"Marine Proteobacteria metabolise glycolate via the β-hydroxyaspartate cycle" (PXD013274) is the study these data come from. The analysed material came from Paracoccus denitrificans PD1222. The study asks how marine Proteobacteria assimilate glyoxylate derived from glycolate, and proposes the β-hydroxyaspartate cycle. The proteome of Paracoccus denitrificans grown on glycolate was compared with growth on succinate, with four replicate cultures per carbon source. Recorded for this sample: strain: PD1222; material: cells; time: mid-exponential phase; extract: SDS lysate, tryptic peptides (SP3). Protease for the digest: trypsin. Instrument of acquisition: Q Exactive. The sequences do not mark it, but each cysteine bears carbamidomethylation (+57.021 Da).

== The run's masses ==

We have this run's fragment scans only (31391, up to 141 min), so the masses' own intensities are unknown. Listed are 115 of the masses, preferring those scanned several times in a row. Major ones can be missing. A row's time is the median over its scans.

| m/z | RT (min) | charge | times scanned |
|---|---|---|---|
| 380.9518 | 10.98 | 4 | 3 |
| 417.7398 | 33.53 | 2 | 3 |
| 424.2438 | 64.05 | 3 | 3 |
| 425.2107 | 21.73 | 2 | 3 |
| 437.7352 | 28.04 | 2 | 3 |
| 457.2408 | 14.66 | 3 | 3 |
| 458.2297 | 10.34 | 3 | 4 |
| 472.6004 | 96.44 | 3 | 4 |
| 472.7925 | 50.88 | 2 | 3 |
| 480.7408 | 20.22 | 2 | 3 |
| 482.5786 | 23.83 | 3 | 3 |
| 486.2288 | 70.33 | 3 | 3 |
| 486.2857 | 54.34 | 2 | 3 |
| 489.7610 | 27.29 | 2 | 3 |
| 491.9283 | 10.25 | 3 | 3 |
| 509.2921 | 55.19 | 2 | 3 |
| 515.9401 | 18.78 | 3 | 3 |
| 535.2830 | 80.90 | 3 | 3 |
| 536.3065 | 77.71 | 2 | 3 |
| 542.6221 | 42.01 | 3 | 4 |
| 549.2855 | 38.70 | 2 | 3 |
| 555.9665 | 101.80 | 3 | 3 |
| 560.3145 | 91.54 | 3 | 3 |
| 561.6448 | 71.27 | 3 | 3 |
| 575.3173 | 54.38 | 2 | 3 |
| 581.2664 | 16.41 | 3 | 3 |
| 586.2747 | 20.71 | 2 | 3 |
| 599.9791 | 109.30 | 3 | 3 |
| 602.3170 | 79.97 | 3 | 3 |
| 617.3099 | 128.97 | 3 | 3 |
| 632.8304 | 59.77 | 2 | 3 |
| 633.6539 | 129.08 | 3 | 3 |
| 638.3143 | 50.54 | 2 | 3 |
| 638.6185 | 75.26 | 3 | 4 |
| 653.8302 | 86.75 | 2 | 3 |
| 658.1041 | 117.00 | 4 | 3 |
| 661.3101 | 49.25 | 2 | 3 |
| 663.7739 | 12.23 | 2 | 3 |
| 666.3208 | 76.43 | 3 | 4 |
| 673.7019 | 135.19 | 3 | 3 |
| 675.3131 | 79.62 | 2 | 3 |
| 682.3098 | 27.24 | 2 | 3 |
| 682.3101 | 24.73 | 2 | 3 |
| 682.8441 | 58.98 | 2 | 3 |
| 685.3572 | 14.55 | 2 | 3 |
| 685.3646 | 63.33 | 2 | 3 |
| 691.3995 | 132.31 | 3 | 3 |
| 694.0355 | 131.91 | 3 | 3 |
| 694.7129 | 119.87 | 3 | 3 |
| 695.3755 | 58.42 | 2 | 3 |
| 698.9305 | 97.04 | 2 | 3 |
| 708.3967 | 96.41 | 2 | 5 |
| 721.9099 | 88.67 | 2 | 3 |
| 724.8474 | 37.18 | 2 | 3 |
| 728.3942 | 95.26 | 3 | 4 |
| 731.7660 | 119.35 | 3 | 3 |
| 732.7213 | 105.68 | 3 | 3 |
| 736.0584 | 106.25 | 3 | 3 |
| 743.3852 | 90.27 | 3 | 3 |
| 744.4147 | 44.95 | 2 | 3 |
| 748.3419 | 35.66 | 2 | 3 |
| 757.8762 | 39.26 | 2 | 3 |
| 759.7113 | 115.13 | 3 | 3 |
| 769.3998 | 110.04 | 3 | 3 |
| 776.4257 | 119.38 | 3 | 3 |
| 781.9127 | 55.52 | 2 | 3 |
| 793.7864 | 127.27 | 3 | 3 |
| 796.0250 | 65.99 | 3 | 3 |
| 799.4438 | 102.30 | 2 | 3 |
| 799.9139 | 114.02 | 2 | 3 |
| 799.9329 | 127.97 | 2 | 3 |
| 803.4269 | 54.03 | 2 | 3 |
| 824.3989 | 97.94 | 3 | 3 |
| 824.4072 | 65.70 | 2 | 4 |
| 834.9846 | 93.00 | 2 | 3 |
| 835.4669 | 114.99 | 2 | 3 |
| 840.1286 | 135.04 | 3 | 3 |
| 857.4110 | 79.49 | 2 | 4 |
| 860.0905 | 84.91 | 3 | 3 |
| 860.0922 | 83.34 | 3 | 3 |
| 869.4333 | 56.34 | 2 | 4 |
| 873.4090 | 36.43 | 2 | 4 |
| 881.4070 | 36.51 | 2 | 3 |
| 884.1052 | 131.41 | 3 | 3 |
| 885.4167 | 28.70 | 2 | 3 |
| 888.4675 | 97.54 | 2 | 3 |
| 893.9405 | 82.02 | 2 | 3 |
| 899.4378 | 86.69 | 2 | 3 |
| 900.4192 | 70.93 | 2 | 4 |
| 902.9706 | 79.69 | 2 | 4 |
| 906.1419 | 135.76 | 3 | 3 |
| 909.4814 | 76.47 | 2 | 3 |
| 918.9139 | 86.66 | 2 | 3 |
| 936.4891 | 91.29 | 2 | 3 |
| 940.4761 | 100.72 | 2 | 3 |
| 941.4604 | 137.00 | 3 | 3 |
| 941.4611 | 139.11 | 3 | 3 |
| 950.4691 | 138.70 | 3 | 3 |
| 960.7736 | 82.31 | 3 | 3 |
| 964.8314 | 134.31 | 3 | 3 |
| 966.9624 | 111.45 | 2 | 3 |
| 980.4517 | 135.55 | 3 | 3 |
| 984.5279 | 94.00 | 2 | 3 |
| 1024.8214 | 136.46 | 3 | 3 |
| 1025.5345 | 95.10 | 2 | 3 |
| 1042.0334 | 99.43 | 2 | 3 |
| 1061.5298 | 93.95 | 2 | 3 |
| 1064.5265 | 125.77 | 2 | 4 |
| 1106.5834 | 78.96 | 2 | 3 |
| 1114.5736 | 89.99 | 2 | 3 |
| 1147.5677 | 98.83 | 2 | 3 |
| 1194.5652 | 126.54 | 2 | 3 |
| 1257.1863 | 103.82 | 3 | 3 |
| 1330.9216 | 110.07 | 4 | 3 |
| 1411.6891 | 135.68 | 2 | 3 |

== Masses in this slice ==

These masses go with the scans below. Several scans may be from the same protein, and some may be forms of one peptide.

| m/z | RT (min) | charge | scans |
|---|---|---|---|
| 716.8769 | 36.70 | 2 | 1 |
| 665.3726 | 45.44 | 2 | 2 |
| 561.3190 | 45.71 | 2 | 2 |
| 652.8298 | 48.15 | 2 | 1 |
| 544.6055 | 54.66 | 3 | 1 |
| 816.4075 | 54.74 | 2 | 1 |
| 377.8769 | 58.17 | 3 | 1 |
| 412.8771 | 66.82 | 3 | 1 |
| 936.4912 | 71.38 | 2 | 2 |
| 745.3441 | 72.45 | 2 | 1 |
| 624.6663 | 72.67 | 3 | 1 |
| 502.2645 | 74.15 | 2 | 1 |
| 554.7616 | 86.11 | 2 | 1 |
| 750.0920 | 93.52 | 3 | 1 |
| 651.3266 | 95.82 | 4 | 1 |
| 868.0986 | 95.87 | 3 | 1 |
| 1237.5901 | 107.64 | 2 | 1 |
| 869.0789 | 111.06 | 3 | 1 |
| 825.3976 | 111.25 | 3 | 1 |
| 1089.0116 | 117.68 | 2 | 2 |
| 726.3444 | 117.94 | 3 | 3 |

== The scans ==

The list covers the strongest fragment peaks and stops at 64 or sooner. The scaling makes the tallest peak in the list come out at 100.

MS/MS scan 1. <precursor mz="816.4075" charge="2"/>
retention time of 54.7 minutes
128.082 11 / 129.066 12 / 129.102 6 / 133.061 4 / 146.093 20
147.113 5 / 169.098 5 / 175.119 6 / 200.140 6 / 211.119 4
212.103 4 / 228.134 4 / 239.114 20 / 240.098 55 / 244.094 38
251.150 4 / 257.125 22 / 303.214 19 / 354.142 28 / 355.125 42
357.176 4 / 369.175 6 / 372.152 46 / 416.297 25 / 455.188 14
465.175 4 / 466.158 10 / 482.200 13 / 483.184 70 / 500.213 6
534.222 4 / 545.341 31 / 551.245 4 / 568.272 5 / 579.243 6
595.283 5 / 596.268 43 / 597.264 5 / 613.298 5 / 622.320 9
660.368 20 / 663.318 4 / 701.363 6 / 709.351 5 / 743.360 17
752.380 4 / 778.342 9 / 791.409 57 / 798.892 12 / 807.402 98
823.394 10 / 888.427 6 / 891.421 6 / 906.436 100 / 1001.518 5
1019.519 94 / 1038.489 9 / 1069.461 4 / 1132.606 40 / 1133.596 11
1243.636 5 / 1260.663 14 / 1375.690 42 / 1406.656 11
Proposed sequence: QQDQLLDMDEIRK
P(correct): 0.99
Assignments: y(1) (147.113); y(2) (303.214); y(3) (416.297); y(4) (545.341); y(5) (660.368); y(6) (791.409); y(7) (906.436); y(8) (1019.519); y(9) (1132.606); y(10) (1260.663); y(11) (1375.690); y(12)++ (752.380); b(2) (257.125); b(3) (372.152); b(4) (500.213); b(5) (613.298); b(12)++ (743.360); y(1)-H2O (129.102); y(7)-H2O (888.427); y(8)-H2O (1001.518); y(10)-NH3 (1243.636); y(10)-NH3++ (622.320); b(2)-H2O (239.114); b(2)-NH3 (240.098); b(3)-H2O (354.142); b(3)-NH3 (355.125); b(4)-H2O (482.200); b(4)-NH3 (483.184); b(5)-H2O (595.283); b(5)-NH3 (596.268); b(6)-NH3 (709.351); b(7)-H2O (823.394); b(9)-H2O (1069.461); precursor-H2O++ (807.402); int. QD (244.094); int. DQL (357.176)

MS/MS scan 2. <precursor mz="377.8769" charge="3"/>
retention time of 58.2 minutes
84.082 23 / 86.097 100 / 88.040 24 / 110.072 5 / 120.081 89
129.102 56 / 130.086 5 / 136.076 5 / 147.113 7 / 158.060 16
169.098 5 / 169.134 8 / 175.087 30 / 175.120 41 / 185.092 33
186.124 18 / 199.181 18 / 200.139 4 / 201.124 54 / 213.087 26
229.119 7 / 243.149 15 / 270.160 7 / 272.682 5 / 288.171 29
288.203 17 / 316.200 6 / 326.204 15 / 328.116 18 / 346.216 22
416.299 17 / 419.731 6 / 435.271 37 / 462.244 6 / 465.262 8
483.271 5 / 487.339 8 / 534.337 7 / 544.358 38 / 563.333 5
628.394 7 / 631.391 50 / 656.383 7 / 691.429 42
Proposed sequence: DPDIFGAIRK
P(correct): 0.99
Assignments: y(1) (147.113); y(3) (416.299); y(4) (487.339); y(5) (544.358); y(5)++ (272.682); y(6) (691.429); y(6)++ (346.216); b(2) (213.087); b(3) (328.116); y(1)-H2O (129.102); y(1)-NH3 (130.086); y(3)-NH3++ (200.139); a(1) (88.040); a(2) (185.092); int. DI-CO (201.124); int. DI (229.119); imm(K-NH3) (84.082); imm(L/I) (86.097); imm(F) (120.081)

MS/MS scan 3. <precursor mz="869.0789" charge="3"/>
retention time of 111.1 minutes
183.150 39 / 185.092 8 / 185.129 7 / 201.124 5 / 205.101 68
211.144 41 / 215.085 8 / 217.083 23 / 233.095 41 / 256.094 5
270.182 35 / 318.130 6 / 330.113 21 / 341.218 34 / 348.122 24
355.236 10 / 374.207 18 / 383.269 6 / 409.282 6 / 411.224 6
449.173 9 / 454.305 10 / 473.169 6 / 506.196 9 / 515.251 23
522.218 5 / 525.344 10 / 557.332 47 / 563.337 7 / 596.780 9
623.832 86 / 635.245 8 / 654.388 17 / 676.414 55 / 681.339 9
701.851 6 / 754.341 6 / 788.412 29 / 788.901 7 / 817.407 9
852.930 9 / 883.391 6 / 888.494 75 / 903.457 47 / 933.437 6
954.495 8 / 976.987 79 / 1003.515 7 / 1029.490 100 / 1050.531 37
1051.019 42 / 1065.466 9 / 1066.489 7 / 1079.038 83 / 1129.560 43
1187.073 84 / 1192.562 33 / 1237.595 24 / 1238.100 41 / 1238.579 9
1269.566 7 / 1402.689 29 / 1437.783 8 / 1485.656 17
Proposed sequence: MTDTGFFTETLDSRDPDIFGAIR
P(correct): 0.99
Assignments: y(5) (563.337); y(6) (676.414); y(8) (888.494); y(9) (1003.515); y(11)++ (623.832); y(12)++ (681.339); y(14)++ (788.412); y(15)++ (852.930); y(16)++ (903.457); y(17)++ (976.987); y(18)++ (1050.531); y(19)++ (1079.038); y(20)++ (1129.560); y(21)++ (1187.073); y(22)++ (1237.595); b(2) (233.095); b(3) (348.122); b(4) (449.173); b(5) (506.196); b(2)-H2O (215.085); b(3)-H2O (330.113); b(6)-H2O (635.245); a(2) (205.101); int. AI (185.129); int. TD (217.083); int. TDT (318.130); y(22)++ isotope (1238.100)

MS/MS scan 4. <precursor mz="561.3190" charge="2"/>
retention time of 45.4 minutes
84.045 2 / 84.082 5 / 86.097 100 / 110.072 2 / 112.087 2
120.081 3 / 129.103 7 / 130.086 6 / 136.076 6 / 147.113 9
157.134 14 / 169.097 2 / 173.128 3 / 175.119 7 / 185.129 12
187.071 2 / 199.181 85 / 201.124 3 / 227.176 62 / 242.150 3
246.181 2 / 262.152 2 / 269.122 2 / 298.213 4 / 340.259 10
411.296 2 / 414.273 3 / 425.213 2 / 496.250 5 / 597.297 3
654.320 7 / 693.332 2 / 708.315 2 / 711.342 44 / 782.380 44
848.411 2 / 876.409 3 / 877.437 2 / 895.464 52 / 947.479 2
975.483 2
Proposed sequence: LILAGGTAYSR
P(correct): 0.99
Assignments: y(1) (175.119); y(2) (262.152); y(3) (425.213); y(4) (496.250); y(5) (597.297); y(6) (654.320); y(7) (711.342); y(8) (782.380); y(9) (895.464); b(2) (227.176); b(3) (340.259); b(4) (411.296); y(7)-H2O (693.332); a(2) (199.181); int. LA-CO (157.134); int. LA (185.129); int. LAG (242.150); int. ILA (298.213); imm(L/I) (86.097); imm(R-NH3) (112.087); imm(Y) (136.076)

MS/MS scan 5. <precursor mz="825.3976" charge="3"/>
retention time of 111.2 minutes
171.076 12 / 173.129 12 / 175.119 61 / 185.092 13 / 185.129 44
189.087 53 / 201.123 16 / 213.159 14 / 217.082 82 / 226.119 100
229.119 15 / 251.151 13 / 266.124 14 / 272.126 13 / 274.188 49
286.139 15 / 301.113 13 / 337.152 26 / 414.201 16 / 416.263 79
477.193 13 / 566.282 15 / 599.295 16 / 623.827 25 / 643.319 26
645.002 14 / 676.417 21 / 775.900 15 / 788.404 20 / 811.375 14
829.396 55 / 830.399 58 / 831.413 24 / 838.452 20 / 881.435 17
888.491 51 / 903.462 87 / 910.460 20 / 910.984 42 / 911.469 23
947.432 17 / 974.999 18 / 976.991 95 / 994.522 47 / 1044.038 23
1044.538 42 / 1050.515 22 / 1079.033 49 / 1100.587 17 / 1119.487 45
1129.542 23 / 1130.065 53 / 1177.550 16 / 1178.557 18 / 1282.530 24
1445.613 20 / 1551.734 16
Relative to scan 3, this peptide measures about 131.04 Da lighter. Recurring here: scan 3's y(8), y(11)++, y(14)++, y(16)++, y(17)++, y(18)++, y(19)++ and y(20)++. Shifted by that mass: that scan's b(3) to 217.082 (b(2) here).
Proposed sequence: TDTGFFTETLDSRDPDIFGAIR
P(correct): 0.99
Assignments: y(1) (175.119); y(4) (416.263); y(6) (676.417); y(8) (888.491); y(11)++ (623.827); y(14)++ (788.404); y(16)++ (903.462); y(17)++ (976.991); y(18)++ (1050.515); y(19)++ (1079.033); y(20)++ (1129.542); b(2) (217.082); y(21)-NH3++ (1178.557); b(17)-H2O++ (947.432); a(2) (189.087)

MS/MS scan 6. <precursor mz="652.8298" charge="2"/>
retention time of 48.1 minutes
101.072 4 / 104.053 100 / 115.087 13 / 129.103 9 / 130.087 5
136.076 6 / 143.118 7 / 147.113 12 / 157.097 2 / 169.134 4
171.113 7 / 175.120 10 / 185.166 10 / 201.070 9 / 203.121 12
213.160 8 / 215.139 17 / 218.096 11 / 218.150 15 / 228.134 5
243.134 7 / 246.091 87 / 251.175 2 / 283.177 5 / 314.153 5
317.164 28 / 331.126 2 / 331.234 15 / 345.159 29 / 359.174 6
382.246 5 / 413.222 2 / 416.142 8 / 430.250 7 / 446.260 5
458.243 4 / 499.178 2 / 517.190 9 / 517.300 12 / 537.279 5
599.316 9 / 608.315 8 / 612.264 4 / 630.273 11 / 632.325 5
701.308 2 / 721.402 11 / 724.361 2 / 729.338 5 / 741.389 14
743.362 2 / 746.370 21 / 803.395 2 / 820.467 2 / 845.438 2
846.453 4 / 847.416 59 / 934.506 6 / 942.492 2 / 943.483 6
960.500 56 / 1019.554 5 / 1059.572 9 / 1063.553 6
Proposed sequence: GGMVLTNDADIAK
P(correct): 0.99
Assignments: y(1) (147.113); y(2) (218.150); y(3) (331.234); y(4) (446.260); y(5) (517.300); y(6) (632.325); y(7) (746.370); y(8) (847.416); y(9) (960.500); y(10) (1059.572); b(3) (246.091); b(4) (345.159); b(5) (458.243); y(1)-H2O (129.103); y(1)-NH3 (130.087); y(7)-NH3 (729.338); y(9)-H2O (942.492); a(3) (218.096); a(4) (317.164); a(5) (430.250); int. VL-CO (185.166); int. VL (213.160); int. LT (215.139); int. TND (331.126); int. NDAD (416.142); imm(M) (104.053)

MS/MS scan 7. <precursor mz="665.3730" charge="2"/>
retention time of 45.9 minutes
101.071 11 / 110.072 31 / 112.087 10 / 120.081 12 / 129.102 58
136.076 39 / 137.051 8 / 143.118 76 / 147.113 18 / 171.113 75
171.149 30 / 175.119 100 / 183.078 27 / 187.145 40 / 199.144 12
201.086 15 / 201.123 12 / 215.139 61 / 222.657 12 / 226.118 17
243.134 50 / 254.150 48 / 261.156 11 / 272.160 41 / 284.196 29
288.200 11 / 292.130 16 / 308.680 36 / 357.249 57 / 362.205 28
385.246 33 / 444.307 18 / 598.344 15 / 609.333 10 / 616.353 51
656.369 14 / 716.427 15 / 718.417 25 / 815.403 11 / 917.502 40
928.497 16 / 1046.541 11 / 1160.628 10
Proposed sequence: AVLEAQGSVLTNK
P(correct): 0.99
Assignments: y(1) (147.113); y(2) (261.156); y(3) (362.205); y(7) (718.417); y(9) (917.502); y(10) (1046.541); b(2) (171.113); b(3) (284.196); y(1)-H2O (129.102); a(2) (143.118); precursor-H2O++ (656.369); imm(Q) (101.071)

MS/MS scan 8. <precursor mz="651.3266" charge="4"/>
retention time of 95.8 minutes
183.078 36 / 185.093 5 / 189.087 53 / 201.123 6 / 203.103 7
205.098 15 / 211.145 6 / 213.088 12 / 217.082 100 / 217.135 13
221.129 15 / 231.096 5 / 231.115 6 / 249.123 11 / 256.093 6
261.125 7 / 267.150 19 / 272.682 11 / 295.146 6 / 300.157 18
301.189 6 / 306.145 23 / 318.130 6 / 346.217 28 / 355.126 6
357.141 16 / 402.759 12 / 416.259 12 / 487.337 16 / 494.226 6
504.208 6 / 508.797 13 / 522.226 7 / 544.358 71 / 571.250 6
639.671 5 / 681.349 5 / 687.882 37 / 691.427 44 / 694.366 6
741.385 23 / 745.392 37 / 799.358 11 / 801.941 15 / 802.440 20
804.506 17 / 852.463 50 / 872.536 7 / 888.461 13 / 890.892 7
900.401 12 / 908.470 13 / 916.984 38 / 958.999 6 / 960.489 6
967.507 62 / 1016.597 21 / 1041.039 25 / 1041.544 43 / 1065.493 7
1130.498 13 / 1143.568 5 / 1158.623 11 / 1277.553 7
Compared with scan 5, the neutral mass is about 128.11 Da heavier. The peaks in common include that scan's b(2). Shifted by that mass, divided by the ion's charge: that scan's y(4) to 544.358 (y(5) here), y(6) to 804.506 (y(7) here), y(8) to 1016.597 (y(9) here), y(11)++ to 687.882 (y(12)++ here), y(14)++ to 852.463 (y(15)++ here).
Proposed sequence: TDTGFFTETLDSRDPDIFGAIRK
P(correct): 0.99
Assignments: y(4) (487.337); y(5) (544.358); y(5)++ (272.682); y(6) (691.427); y(6)++ (346.217); y(7) (804.506); y(7)++ (402.759); y(9) (1016.597); y(9)++ (508.797); y(12)++ (687.882); y(13)++ (745.392); y(14)++ (801.941); y(15)++ (852.463); y(16)++ (916.984); y(17)++ (967.507); y(18)++ (1041.039); y(18)+++ (694.366); b(2) (217.082); b(3) (318.130); b(5) (522.226); y(16)-NH3++ (908.470); y(17)-NH3++ (958.999); b(4)-H2O (357.141); b(5)-H2O (504.208); b(16)-H2O++ (890.892); a(2) (189.087); a(5) (494.226); int. DP-CO (185.093); int. TE-CO (203.103); int. GF (205.098); int. DP (213.088); int. FT-CO (221.129); int. TE (231.096); int. FT-H2O (231.115); int. FT (249.123); int. FF-CO (267.150); int. FF (295.146); int. TGF (306.145); y(14)++ isotope (802.440); y(18)++ isotope (1041.544)

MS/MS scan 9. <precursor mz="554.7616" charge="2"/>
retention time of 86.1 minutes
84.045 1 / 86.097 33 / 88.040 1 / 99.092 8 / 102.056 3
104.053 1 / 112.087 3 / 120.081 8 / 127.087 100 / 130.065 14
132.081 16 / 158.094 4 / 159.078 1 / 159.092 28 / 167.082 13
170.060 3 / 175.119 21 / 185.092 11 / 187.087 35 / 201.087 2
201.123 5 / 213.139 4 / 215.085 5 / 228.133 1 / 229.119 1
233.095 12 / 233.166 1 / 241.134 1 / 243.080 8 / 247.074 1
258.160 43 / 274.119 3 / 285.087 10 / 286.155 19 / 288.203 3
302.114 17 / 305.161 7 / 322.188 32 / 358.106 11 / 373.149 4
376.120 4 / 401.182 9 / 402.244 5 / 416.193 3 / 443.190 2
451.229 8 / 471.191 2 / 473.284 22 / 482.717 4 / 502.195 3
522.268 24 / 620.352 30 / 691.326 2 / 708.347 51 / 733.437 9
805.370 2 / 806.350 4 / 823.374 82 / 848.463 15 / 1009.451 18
Proposed sequence: VWDWAEFR
P(correct): 0.90
Assignments: y(1) (175.119); y(2) (322.188); y(3) (451.229); y(4) (522.268); y(5) (708.347); y(6) (823.374); y(7) (1009.451); b(2) (286.155); b(3) (401.182); y(1)-NH3 (158.094); y(2)-NH3 (305.161); y(5)-NH3 (691.326); y(6)-H2O (805.370); y(6)-NH3 (806.350); a(2) (258.160); int. AE (201.087); int. WD-CO (274.119); int. WD (302.114); int. DWA (373.149); int. DWAE (502.195); imm(E-H2O) (84.045); imm(D) (88.040); imm(E) (102.056); imm(R-NH3) (112.087); imm(F) (120.081); imm(W) (159.092)

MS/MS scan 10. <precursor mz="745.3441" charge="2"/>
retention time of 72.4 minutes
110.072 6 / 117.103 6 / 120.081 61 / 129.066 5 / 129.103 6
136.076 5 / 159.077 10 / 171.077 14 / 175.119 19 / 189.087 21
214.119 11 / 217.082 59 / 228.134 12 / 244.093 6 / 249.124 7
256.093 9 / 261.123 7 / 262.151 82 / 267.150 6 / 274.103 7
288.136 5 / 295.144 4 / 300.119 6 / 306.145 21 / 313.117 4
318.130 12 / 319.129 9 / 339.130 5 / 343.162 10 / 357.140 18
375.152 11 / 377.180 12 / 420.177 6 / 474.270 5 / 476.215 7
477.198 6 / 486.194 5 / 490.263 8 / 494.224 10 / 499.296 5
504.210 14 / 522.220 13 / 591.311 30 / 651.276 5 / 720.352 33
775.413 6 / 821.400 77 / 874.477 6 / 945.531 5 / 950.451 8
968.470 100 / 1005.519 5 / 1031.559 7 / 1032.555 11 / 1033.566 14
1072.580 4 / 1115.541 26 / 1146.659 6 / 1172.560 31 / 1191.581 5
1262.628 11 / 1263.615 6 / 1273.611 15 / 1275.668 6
Against scan 8, this peptide measures about 1112.60 Da lighter. The peaks in common include scan 8's b(2), b(3) and b(5).
Proposed sequence: TDTGFFTETLDSR
P(correct): 0.99
Assignments: y(1) (175.119); y(2) (262.151); y(3) (377.180); y(4) (490.263); y(5) (591.311); y(6) (720.352); y(7) (821.400); y(8) (968.470); y(9) (1115.541); y(10) (1172.560); y(11) (1273.611); b(2) (217.082); b(3) (318.130); b(4) (375.152); b(5) (522.220); y(8)-H2O (950.451); b(3)-H2O (300.119); b(4)-H2O (357.140); b(5)-H2O (504.210); b(6)-H2O (651.276); a(2) (189.087); a(5) (494.224); int. TG (159.077); int. FT (249.124); int. DTG-H2O (256.093); int. FF-CO (267.150); int. DTG (274.103); int. TGF-H2O (288.136); int. FF (295.144); int. TGF (306.145); imm(F) (120.081)
Probably mixed in: VQAGEMVEFPGGIR, 2+, precursor 745.38. Ions: b(2) (228.134); y(5) (499.296); y(7) (775.413); y(8) (874.477); y(9) (1005.519); y(11) (1191.581); y(12) (1262.628)

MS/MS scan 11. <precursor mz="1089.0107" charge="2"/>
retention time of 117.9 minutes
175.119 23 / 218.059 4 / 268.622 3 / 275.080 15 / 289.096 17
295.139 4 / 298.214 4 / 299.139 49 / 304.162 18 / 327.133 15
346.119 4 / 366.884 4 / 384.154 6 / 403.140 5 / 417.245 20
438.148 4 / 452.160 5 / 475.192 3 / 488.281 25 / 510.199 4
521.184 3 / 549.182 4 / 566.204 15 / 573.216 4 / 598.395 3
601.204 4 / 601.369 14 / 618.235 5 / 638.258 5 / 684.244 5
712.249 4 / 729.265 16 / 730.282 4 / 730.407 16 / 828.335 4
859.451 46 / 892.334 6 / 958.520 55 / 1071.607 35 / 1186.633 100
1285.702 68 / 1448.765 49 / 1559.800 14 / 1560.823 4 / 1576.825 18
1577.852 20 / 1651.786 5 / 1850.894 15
Proposed sequence: YYGGCQYVDIVEELAIER
P(correct): 0.99
Assignments: y(1) (175.119); y(2) (304.162); y(3) (417.245); y(4) (488.281); y(5) (601.369); y(6) (730.407); y(7) (859.451); y(8) (958.520); y(9) (1071.607); y(10) (1186.633); y(11) (1285.702); y(12) (1448.765); y(13) (1576.825); y(16) (1850.894); b(2) (327.133); b(3) (384.154); b(5) (601.204); b(6) (729.265); b(7) (892.334); y(13)-NH3 (1559.800); b(6)-NH3 (712.249); a(2) (299.139); a(5) (573.216); int. GC (218.059); int. GGC (275.080); int. CQ (289.096); int. LAI (298.214); int. GCQ (346.119); int. GGCQ (403.140); int. CQY (452.160)

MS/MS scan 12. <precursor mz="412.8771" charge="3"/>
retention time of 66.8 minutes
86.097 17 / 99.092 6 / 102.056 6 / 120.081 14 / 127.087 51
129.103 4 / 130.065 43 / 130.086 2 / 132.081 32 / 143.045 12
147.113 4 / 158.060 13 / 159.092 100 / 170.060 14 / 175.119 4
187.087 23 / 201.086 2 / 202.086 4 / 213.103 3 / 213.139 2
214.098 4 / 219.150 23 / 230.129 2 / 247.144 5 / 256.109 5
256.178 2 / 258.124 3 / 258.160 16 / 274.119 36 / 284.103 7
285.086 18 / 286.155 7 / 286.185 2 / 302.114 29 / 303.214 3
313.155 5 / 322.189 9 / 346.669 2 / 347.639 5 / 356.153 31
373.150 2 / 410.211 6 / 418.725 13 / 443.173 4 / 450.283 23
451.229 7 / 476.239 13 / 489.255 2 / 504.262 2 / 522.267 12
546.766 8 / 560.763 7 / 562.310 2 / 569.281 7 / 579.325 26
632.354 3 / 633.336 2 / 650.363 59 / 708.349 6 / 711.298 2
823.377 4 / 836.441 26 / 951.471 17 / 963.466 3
Against scan 9, this peptide measures about 128.10 Da heavier. Recurring here: scan 9's b(2). Shifted by that mass: that scan's y(1) to 303.214 (y(2) here), y(2) to 450.283 (y(3) here), y(3) to 579.325 (y(4) here), y(4) to 650.363 (y(5) here), y(5) to 836.441 (y(6) here).
Proposed sequence: VWDWAEFRK
P(correct): 0.99
Assignments: y(1) (147.113); y(2) (303.214); y(3) (450.283); y(4) (579.325); y(5) (650.363); y(6) (836.441); y(6)++ (418.725); y(7) (951.471); y(7)++ (476.239); y(8)++ (569.281); b(2) (286.155); y(1)-H2O (129.103); y(1)-NH3 (130.086); y(2)-NH3 (286.185); y(5)-H2O (632.354); y(5)-NH3 (633.336); y(6)-NH3++ (410.211); y(8)-NH3++ (560.763); a(2) (258.160); int. AE (201.086); int. WA-CO (230.129); int. WA (258.124); int. WD-CO (274.119); int. WD (302.114); int. DWA (373.150); imm(E) (102.056); imm(F) (120.081); imm(W) (159.092)

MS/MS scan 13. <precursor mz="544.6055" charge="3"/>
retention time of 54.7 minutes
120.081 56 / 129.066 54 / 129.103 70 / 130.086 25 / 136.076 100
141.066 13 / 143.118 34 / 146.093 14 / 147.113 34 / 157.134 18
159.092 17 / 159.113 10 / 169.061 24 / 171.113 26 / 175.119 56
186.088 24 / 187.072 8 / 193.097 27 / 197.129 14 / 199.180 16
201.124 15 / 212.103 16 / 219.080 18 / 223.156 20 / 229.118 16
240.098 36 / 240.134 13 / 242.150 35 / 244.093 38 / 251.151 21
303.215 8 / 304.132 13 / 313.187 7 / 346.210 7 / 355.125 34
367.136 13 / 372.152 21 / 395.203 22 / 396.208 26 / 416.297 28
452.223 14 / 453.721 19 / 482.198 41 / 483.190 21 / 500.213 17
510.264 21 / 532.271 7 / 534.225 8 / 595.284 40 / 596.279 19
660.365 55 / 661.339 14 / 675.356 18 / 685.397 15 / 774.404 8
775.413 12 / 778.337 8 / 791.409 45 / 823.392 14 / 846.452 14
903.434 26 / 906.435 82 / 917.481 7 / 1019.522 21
Same neutral mass as scan 1, at another charge and at about the same time. Shared peaks include that scan's b(4), y(1), y(2), y(3), y(5), y(6), y(7) and y(8).
Proposed sequence: QQDQLLDMDEIRK
P(correct): 0.99
Assignments: y(1) (147.113); y(2) (303.215); y(3) (416.297); y(5) (660.365); y(6) (791.409); y(6)++ (396.208); y(7) (906.435); y(7)++ (453.721); y(8) (1019.522); y(8)++ (510.264); b(3) (372.152); b(4) (500.213); y(1)-H2O (129.103); y(1)-NH3 (130.086); b(2)-NH3 (240.098); b(3)-NH3 (355.125); b(4)-H2O (482.198); b(5)-H2O (595.284); b(7)-H2O (823.392)

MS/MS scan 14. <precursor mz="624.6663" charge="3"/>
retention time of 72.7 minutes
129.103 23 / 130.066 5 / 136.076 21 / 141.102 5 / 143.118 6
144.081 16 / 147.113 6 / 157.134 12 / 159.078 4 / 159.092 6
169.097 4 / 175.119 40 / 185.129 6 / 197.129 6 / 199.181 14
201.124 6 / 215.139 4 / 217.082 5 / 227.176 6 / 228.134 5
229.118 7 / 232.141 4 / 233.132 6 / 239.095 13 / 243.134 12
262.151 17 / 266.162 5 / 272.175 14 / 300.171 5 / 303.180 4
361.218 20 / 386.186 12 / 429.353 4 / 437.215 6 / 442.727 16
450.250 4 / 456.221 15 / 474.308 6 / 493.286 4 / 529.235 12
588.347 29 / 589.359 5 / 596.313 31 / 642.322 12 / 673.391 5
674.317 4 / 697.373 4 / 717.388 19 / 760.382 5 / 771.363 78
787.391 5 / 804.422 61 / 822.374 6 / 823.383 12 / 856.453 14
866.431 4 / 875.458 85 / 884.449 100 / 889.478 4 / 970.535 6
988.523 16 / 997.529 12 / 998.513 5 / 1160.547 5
Proposed sequence: QRDEIELIASENIVSR
P(correct): 0.99
Assignments: y(1) (175.119); y(2) (262.151); y(3) (361.218); y(4) (474.308); y(5) (588.347); y(6) (717.388); y(7) (804.422); y(8) (875.458); b(4) (529.235); b(5) (642.322); b(6) (771.363); b(6)++ (386.186); b(7) (884.449); b(7)++ (442.727); b(8) (997.529); y(7)-NH3 (787.391); y(9)-H2O (970.535); b(7)-H2O (866.431); a(7) (856.453); int. IA-CO (157.134); int. AS (159.078); int. IA (185.129); int. LI-CO (199.181); int. EI-CO (215.139); int. SE (217.082); int. LI (227.176); int. NI (228.134); int. EI (243.134)

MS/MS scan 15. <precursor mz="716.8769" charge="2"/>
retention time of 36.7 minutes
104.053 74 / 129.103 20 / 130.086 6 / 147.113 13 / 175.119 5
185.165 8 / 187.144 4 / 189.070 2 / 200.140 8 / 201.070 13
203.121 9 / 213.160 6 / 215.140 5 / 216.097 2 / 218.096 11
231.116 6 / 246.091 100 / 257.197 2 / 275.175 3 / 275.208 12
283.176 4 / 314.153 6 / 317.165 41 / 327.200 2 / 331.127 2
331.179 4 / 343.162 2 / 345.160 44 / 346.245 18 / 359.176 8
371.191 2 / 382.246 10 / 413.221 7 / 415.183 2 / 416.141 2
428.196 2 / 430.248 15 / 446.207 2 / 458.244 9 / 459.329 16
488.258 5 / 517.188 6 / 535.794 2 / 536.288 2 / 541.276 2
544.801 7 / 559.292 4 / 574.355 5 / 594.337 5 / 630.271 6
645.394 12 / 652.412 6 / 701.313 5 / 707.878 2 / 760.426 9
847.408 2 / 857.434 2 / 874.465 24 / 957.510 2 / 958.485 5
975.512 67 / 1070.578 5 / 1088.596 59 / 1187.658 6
Relative to scan 6, the neutral mass is about 128.09 Da heavier. Shared peaks include scan 6's b(3), b(4), b(5) and y(1). Shifted by that mass: that scan's y(2) to 346.245 (y(3) here), y(3) to 459.329 (y(4) here), y(4) to 574.355 (y(5) here), y(5) to 645.394 (y(6) here), y(6) to 760.426 (y(7) here).
Proposed sequence: GGMVLTNDADIAKK
P(correct): 0.99
Assignments: y(1) (147.113); y(2) (275.208); y(3) (346.245); y(4) (459.329); y(5) (574.355); y(6) (645.394); y(7) (760.426); y(8) (874.465); y(9) (975.512); y(9)++ (488.258); y(10) (1088.596); y(10)++ (544.801); y(11) (1187.658); y(11)++ (594.337); b(3) (246.091); b(4) (345.160); b(5) (458.244); b(6) (559.292); y(1)-H2O (129.103); y(1)-NH3 (130.086); y(2)-H2O (257.197); y(8)-NH3 (857.434); y(9)-H2O (957.510); y(9)-NH3 (958.485); y(10)-H2O (1070.578); y(10)-H2O++ (535.794); y(10)-NH3++ (536.288); b(6)-H2O (541.276); a(3) (218.096); a(4) (317.165); a(5) (430.248); precursor-H2O++ (707.878); int. VL-CO (185.165); int. LT-CO (187.144); int. GM (189.070); int. AK (200.140); int. MV-CO (203.121); int. VL (213.160); int. LT (215.140); int. TN (216.097); int. MV (231.116); int. TND (331.127); int. ADIA (371.191); int. DADI (415.183); int. NDAD (416.141); imm(M) (104.053)

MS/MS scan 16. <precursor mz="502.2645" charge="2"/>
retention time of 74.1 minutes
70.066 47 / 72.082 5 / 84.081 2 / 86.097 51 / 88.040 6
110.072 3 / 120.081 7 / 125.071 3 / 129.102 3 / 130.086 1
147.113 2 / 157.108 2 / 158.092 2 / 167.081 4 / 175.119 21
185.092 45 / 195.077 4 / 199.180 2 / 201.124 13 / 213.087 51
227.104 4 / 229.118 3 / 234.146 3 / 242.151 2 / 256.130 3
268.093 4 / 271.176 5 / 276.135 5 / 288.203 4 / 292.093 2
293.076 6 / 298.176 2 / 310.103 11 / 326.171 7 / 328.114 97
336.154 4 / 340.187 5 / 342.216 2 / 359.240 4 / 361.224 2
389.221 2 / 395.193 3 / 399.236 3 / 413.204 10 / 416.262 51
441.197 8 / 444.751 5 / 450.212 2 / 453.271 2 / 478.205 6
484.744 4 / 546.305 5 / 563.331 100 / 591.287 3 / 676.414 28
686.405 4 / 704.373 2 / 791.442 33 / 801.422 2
Compared with scan 2, the neutral mass is about 128.09 Da lighter. Shared peaks include that scan's b(2) and b(3). Moved by the same mass: scan 2's y(3) to 288.203 (y(2) here), y(4) to 359.240 (y(3) here), y(5) to 416.262 (y(4) here), y(6) to 563.331 (y(5) here).
Proposed sequence: DPDIFGAIR
P(correct): 0.99
Assignments: y(1) (175.119); y(2) (288.203); y(3) (359.240); y(4) (416.262); y(5) (563.331); y(6) (676.414); y(7) (791.442); y(8)++ (444.751); b(2) (213.087); b(3) (328.114); b(4) (441.197); y(1)-H2O (157.108); y(1)-NH3 (158.092); y(2)-NH3 (271.176); y(3)-NH3 (342.216); y(4)-NH3 (399.236); y(5)-NH3 (546.305); b(2)-H2O (195.077); b(3)-H2O (310.103); a(1) (88.040); a(2) (185.092); a(4) (413.204); int. DI-CO (201.124); int. DI (229.118); int. GAI (242.151); int. FGA (276.135); int. PDI (326.171); int. IFGA (389.221); imm(P) (70.066); imm(L/I) (86.097); imm(F) (120.081)

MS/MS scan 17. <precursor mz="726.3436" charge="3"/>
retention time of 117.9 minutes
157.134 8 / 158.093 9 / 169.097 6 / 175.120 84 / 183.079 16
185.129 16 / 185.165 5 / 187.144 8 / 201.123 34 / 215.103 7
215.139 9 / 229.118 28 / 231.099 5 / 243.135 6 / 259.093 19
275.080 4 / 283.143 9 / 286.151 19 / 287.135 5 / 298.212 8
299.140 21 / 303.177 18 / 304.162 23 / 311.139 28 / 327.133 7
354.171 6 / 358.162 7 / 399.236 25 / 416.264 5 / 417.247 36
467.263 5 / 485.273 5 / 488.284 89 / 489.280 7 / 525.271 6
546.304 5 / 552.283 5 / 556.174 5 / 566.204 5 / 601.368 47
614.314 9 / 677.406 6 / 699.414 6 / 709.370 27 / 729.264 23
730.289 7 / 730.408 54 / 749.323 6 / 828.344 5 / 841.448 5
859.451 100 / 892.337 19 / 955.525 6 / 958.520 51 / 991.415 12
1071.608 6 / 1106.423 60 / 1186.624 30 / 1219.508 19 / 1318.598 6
Same neutral mass as scan 11, at another charge and at about the same time. Recurring here: scan 11's y(3), y(4), y(5), y(6), y(7), y(8), y(9) and y(10).
Proposed sequence: YYGGCQYVDIVEELAIER
P(correct): 0.99
Assignments: y(1) (175.120); y(2) (304.162); y(3) (417.247); y(4) (488.284); y(5) (601.368); y(6) (730.408); y(7) (859.451); y(8) (958.520); y(9) (1071.608); y(10) (1186.624); b(2) (327.133); b(6) (729.264); b(7) (892.337); b(8) (991.415); b(9) (1106.423); b(10) (1219.508); b(11) (1318.598); y(1)-NH3 (158.093); y(2)-H2O (286.151); y(2)-NH3 (287.135); y(3)-H2O (399.236); y(7)-H2O (841.448); a(2) (299.140); int. LA-CO (157.134); int. LA (185.129); int. DI-CO (201.123); int. VD (215.103); int. EL-CO (215.139); int. DI (229.118); int. EE-CO (231.099); int. EL (243.135); int. EE (259.093); int. GGC (275.080); int. LAI (298.212); int. VEE (358.162)

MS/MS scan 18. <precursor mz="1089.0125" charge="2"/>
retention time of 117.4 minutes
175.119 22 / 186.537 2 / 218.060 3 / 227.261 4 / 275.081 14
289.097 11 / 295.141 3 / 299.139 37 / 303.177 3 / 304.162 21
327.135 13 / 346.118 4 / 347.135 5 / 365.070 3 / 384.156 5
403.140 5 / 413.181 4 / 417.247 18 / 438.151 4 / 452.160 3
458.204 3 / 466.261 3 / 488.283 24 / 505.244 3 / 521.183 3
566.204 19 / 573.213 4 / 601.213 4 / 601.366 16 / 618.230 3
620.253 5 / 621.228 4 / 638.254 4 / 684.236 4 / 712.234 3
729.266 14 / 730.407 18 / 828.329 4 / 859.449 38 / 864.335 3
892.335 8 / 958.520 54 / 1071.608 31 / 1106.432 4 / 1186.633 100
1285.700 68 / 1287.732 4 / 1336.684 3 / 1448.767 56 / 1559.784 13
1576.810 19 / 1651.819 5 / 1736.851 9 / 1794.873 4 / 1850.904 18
Same neutral mass as scan 17, in a different charge state. Recurring here: scan 17's y(3), y(4), y(5), y(6), y(7), y(8), y(9) and y(10).
Proposed sequence: YYGGCQYVDIVEELAIER
P(correct): 0.99
Assignments: y(1) (175.119); y(2) (304.162); y(3) (417.247); y(4) (488.283); y(5) (601.366); y(6) (730.407); y(7) (859.449); y(8) (958.520); y(9) (1071.608); y(10) (1186.633); y(11) (1285.700); y(12) (1448.767); y(13) (1576.810); y(14) (1736.851); y(16) (1850.904); b(2) (327.135); b(3) (384.156); b(5) (601.213); b(6) (729.266); b(7) (892.335); b(9) (1106.432); y(13)-NH3 (1559.784); b(6)-NH3 (712.234); a(2) (299.139); a(5) (573.213); a(7) (864.335); int. GC (218.060); int. GGC (275.081); int. CQ (289.097); int. GCQ (346.118); int. GGCQ (403.140); int. CQY (452.160)

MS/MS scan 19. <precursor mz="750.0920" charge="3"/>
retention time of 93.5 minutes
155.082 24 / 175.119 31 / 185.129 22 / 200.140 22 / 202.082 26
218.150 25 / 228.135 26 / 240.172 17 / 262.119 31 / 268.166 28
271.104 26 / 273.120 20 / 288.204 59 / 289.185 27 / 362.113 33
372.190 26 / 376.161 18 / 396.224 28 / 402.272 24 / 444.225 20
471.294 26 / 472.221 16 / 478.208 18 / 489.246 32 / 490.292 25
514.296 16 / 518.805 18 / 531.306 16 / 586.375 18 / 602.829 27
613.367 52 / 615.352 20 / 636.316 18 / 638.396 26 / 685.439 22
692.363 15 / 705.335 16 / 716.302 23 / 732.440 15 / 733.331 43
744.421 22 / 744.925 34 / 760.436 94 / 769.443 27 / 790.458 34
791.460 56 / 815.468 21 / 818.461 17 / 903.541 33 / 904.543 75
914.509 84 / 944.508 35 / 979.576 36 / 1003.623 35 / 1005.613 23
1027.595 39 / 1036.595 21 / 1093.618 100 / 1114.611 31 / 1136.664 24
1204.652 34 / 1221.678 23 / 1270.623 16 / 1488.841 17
Proposed sequence: KINSAVFPGLQGGPLMHVIAAK
P(correct): 0.99
Assignments: y(2) (218.150); y(3) (289.185); y(4) (402.272); y(6) (638.396); y(7) (769.443); y(9) (979.576); y(9)++ (490.292); y(10) (1036.595); y(10)++ (518.805); y(11) (1093.618); y(12) (1221.678); y(15) (1488.841); y(15)++ (744.925); y(16)++ (818.461); b(5) (514.296); b(6) (613.367); b(7) (760.436); b(9) (914.509); b(10) (1027.595); y(2)-H2O (200.140); y(12)-NH3 (1204.652); y(12)-NH3++ (602.829); a(7) (732.440); precursor-NH3+++ (744.421); int. PG (155.082); int. IA (185.129); int. NS (202.082); int. IN (228.135); int. PGL (268.166); int. NSA (273.120); int. NSAV (372.190); int. PGLQ (396.224)

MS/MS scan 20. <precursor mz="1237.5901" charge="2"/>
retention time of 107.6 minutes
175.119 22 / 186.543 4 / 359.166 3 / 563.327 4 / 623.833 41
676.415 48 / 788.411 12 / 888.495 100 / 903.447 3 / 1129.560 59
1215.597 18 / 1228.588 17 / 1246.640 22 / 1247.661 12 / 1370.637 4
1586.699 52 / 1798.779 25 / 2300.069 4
Same neutral mass as scan 5, at another charge, but 4 min earlier. Shared peaks include scan 5's y(1), y(6), y(8), y(11)++, y(14)++ and y(20)++.
Proposed sequence: TDTGFFTETLDSRDPDIFGAIR
P(correct): 0.90
Assignments: y(1) (175.119); y(5) (563.327); y(6) (676.415); y(8) (888.495); y(11)++ (623.833); y(14)++ (788.411); y(20)++ (1129.560); b(14) (1586.699); b(16) (1798.779); b(21) (2300.069); precursor-H2O++ (1228.588); int. DSR (359.166)

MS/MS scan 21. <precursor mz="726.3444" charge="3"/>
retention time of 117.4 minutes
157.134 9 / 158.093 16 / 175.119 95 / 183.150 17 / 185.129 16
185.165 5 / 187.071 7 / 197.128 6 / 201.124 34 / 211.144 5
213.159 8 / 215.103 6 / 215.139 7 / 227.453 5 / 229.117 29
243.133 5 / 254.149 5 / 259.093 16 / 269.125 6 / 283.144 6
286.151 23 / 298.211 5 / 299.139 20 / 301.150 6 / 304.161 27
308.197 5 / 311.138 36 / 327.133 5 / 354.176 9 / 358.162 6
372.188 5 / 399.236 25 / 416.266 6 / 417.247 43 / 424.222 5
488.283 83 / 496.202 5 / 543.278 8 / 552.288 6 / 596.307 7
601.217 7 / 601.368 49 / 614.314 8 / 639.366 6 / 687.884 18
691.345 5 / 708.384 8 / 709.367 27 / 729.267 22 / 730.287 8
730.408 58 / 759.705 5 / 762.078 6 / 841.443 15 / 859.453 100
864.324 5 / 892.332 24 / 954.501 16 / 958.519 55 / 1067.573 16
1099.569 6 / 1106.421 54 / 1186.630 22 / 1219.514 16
The same neutral mass as scan 18, in a different charge state and at about the same time. Shared peaks include scan 18's y(2), y(3), y(4), y(5), y(6), y(7), y(8) and y(10).
Proposed sequence: YYGGCQYVDIVEELAIER
P(correct): 0.99
Assignments: y(1) (175.119); y(2) (304.161); y(3) (417.247); y(4) (488.283); y(5) (601.368); y(6) (730.408); y(7) (859.453); y(8) (958.519); y(10) (1186.630); b(2) (327.133); b(5) (601.217); b(6) (729.267); b(7) (892.332); b(9) (1106.421); b(10) (1219.514); y(1)-NH3 (158.093); y(2)-H2O (286.151); y(3)-H2O (399.236); y(7)-H2O (841.443); a(2) (299.139); int. LA-CO (157.134); int. LA (185.129); int. IV-CO (185.165); int. DI-CO (201.124); int. IV (213.159); int. VD (215.103); int. EL-CO (215.139); int. DI (229.117); int. EL (243.133); int. EE (259.093); int. LAI (298.211); int. VEE (358.162)

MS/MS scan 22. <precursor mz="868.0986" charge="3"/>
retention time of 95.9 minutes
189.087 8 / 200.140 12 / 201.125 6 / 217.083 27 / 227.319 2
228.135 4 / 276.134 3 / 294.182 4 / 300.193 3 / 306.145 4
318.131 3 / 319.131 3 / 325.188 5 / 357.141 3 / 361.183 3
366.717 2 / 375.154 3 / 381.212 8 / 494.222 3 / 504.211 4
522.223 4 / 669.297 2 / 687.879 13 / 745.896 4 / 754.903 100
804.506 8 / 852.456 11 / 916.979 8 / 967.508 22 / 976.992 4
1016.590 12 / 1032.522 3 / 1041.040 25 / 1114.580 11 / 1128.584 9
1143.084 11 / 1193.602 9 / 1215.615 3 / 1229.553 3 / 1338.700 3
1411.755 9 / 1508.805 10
The same neutral mass as scan 8, at another charge and at about the same time. Recurring here: scan 8's b(5), y(7), y(9), y(12)++, y(15)++, y(16)++, y(17)++ and y(18)++.
Proposed sequence: TDTGFFTETLDSRDPDIFGAIRK
P(correct): 0.90
Assignments: y(7) (804.506); y(9) (1016.590); y(12)++ (687.879); y(15)++ (852.456); y(16)++ (916.979); y(17)++ (967.508); y(18)++ (1041.040); y(19)++ (1114.580); y(20)++ (1143.084); y(21)++ (1193.602); b(2) (217.083); b(3) (318.131); b(4) (375.154); b(5) (522.223); b(6) (669.297); y(3)-NH3++ (200.140); y(18)-NH3++ (1032.522); b(4)-H2O (357.141); b(5)-H2O (504.211); a(2) (189.087); a(5) (494.222); int. FGA (276.134); int. TGF (306.145)
Probably mixed in: NLPPVSPEILSLDADR, 2+, precursor 868.47. Ions: b(2) (228.135); b(3) (325.188); y(3) (361.183); y(13) (1411.755); y(14) (1508.805)

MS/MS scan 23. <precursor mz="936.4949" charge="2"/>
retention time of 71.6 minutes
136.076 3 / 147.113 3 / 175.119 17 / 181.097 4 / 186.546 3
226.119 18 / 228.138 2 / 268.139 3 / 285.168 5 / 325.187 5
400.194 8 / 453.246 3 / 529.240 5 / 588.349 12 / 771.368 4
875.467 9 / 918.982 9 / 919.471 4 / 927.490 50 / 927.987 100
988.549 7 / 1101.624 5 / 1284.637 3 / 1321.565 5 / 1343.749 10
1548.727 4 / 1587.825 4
Same neutral mass as scan 14, at another charge. The peaks in common include that scan's b(4), b(6), y(1), y(5) and y(8).
Proposed sequence: QRDEIELIASENIVSR
P(correct): 0.99
Assignments: y(1) (175.119); y(5) (588.349); y(8) (875.467); y(9) (988.549); y(10) (1101.624); y(12) (1343.749); y(14) (1587.825); b(2) (285.168); b(3) (400.194); b(4) (529.240); b(6) (771.368); b(11) (1284.637); b(2)-NH3 (268.139); precursor-H2O++ (927.490); precursor-NH3++ (927.987)

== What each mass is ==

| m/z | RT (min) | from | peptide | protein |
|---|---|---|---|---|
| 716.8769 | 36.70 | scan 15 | GGMVLTNDADIAKK | glyA |
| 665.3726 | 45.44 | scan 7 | AVLEAQGSVLTNK | glyA |
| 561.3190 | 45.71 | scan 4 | LILAGGTAYSR | glyA |
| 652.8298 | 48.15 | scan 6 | GGMVLTNDADIAK | glyA |
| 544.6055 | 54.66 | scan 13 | QQDQLLDMDEIRK | glyA |
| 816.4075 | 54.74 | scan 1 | QQDQLLDMDEIRK | glyA |
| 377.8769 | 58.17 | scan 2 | DPDIFGAIRK | glyA |
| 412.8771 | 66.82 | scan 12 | VWDWAEFRK | glyA |
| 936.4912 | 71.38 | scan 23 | QRDEIELIASENIVSR | glyA |
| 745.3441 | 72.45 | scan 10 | TDTGFFTETLDSR | glyA |
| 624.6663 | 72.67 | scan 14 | QRDEIELIASENIVSR | glyA |
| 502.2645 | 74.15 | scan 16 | DPDIFGAIR | glyA |
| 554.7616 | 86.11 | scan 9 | VWDWAEFR | glyA |
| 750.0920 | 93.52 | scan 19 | KINSAVFPGLQGGPLMHVIAAK | glyA |
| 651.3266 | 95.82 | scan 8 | TDTGFFTETLDSRDPDIFGAIRK | glyA |
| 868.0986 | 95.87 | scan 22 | TDTGFFTETLDSRDPDIFGAIRK | glyA |
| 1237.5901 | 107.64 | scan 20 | TDTGFFTETLDSRDPDIFGAIR | glyA |
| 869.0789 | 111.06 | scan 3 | MTDTGFFTETLDSRDPDIFGAIR | glyA |
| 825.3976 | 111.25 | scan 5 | TDTGFFTETLDSRDPDIFGAIR | glyA |
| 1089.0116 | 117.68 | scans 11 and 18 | YYGGCQYVDIVEELAIER | glyA |
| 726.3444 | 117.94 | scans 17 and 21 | YYGGCQYVDIVEELAIER | glyA |

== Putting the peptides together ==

- Scans 1, 2, 3, 4, 5, 6, 7, 8, 9, 10, 11, 12, 13, 14, 15, 16, 17, 18, 19, 20, 21, 22 and 23: 16 peptides of Serine hydroxymethyltransferase (glyA, A1B0I7). These scans cover residues 1-24, 29-57, 67-84, 152-164, 173-192 and 240-274 of its 427 residues.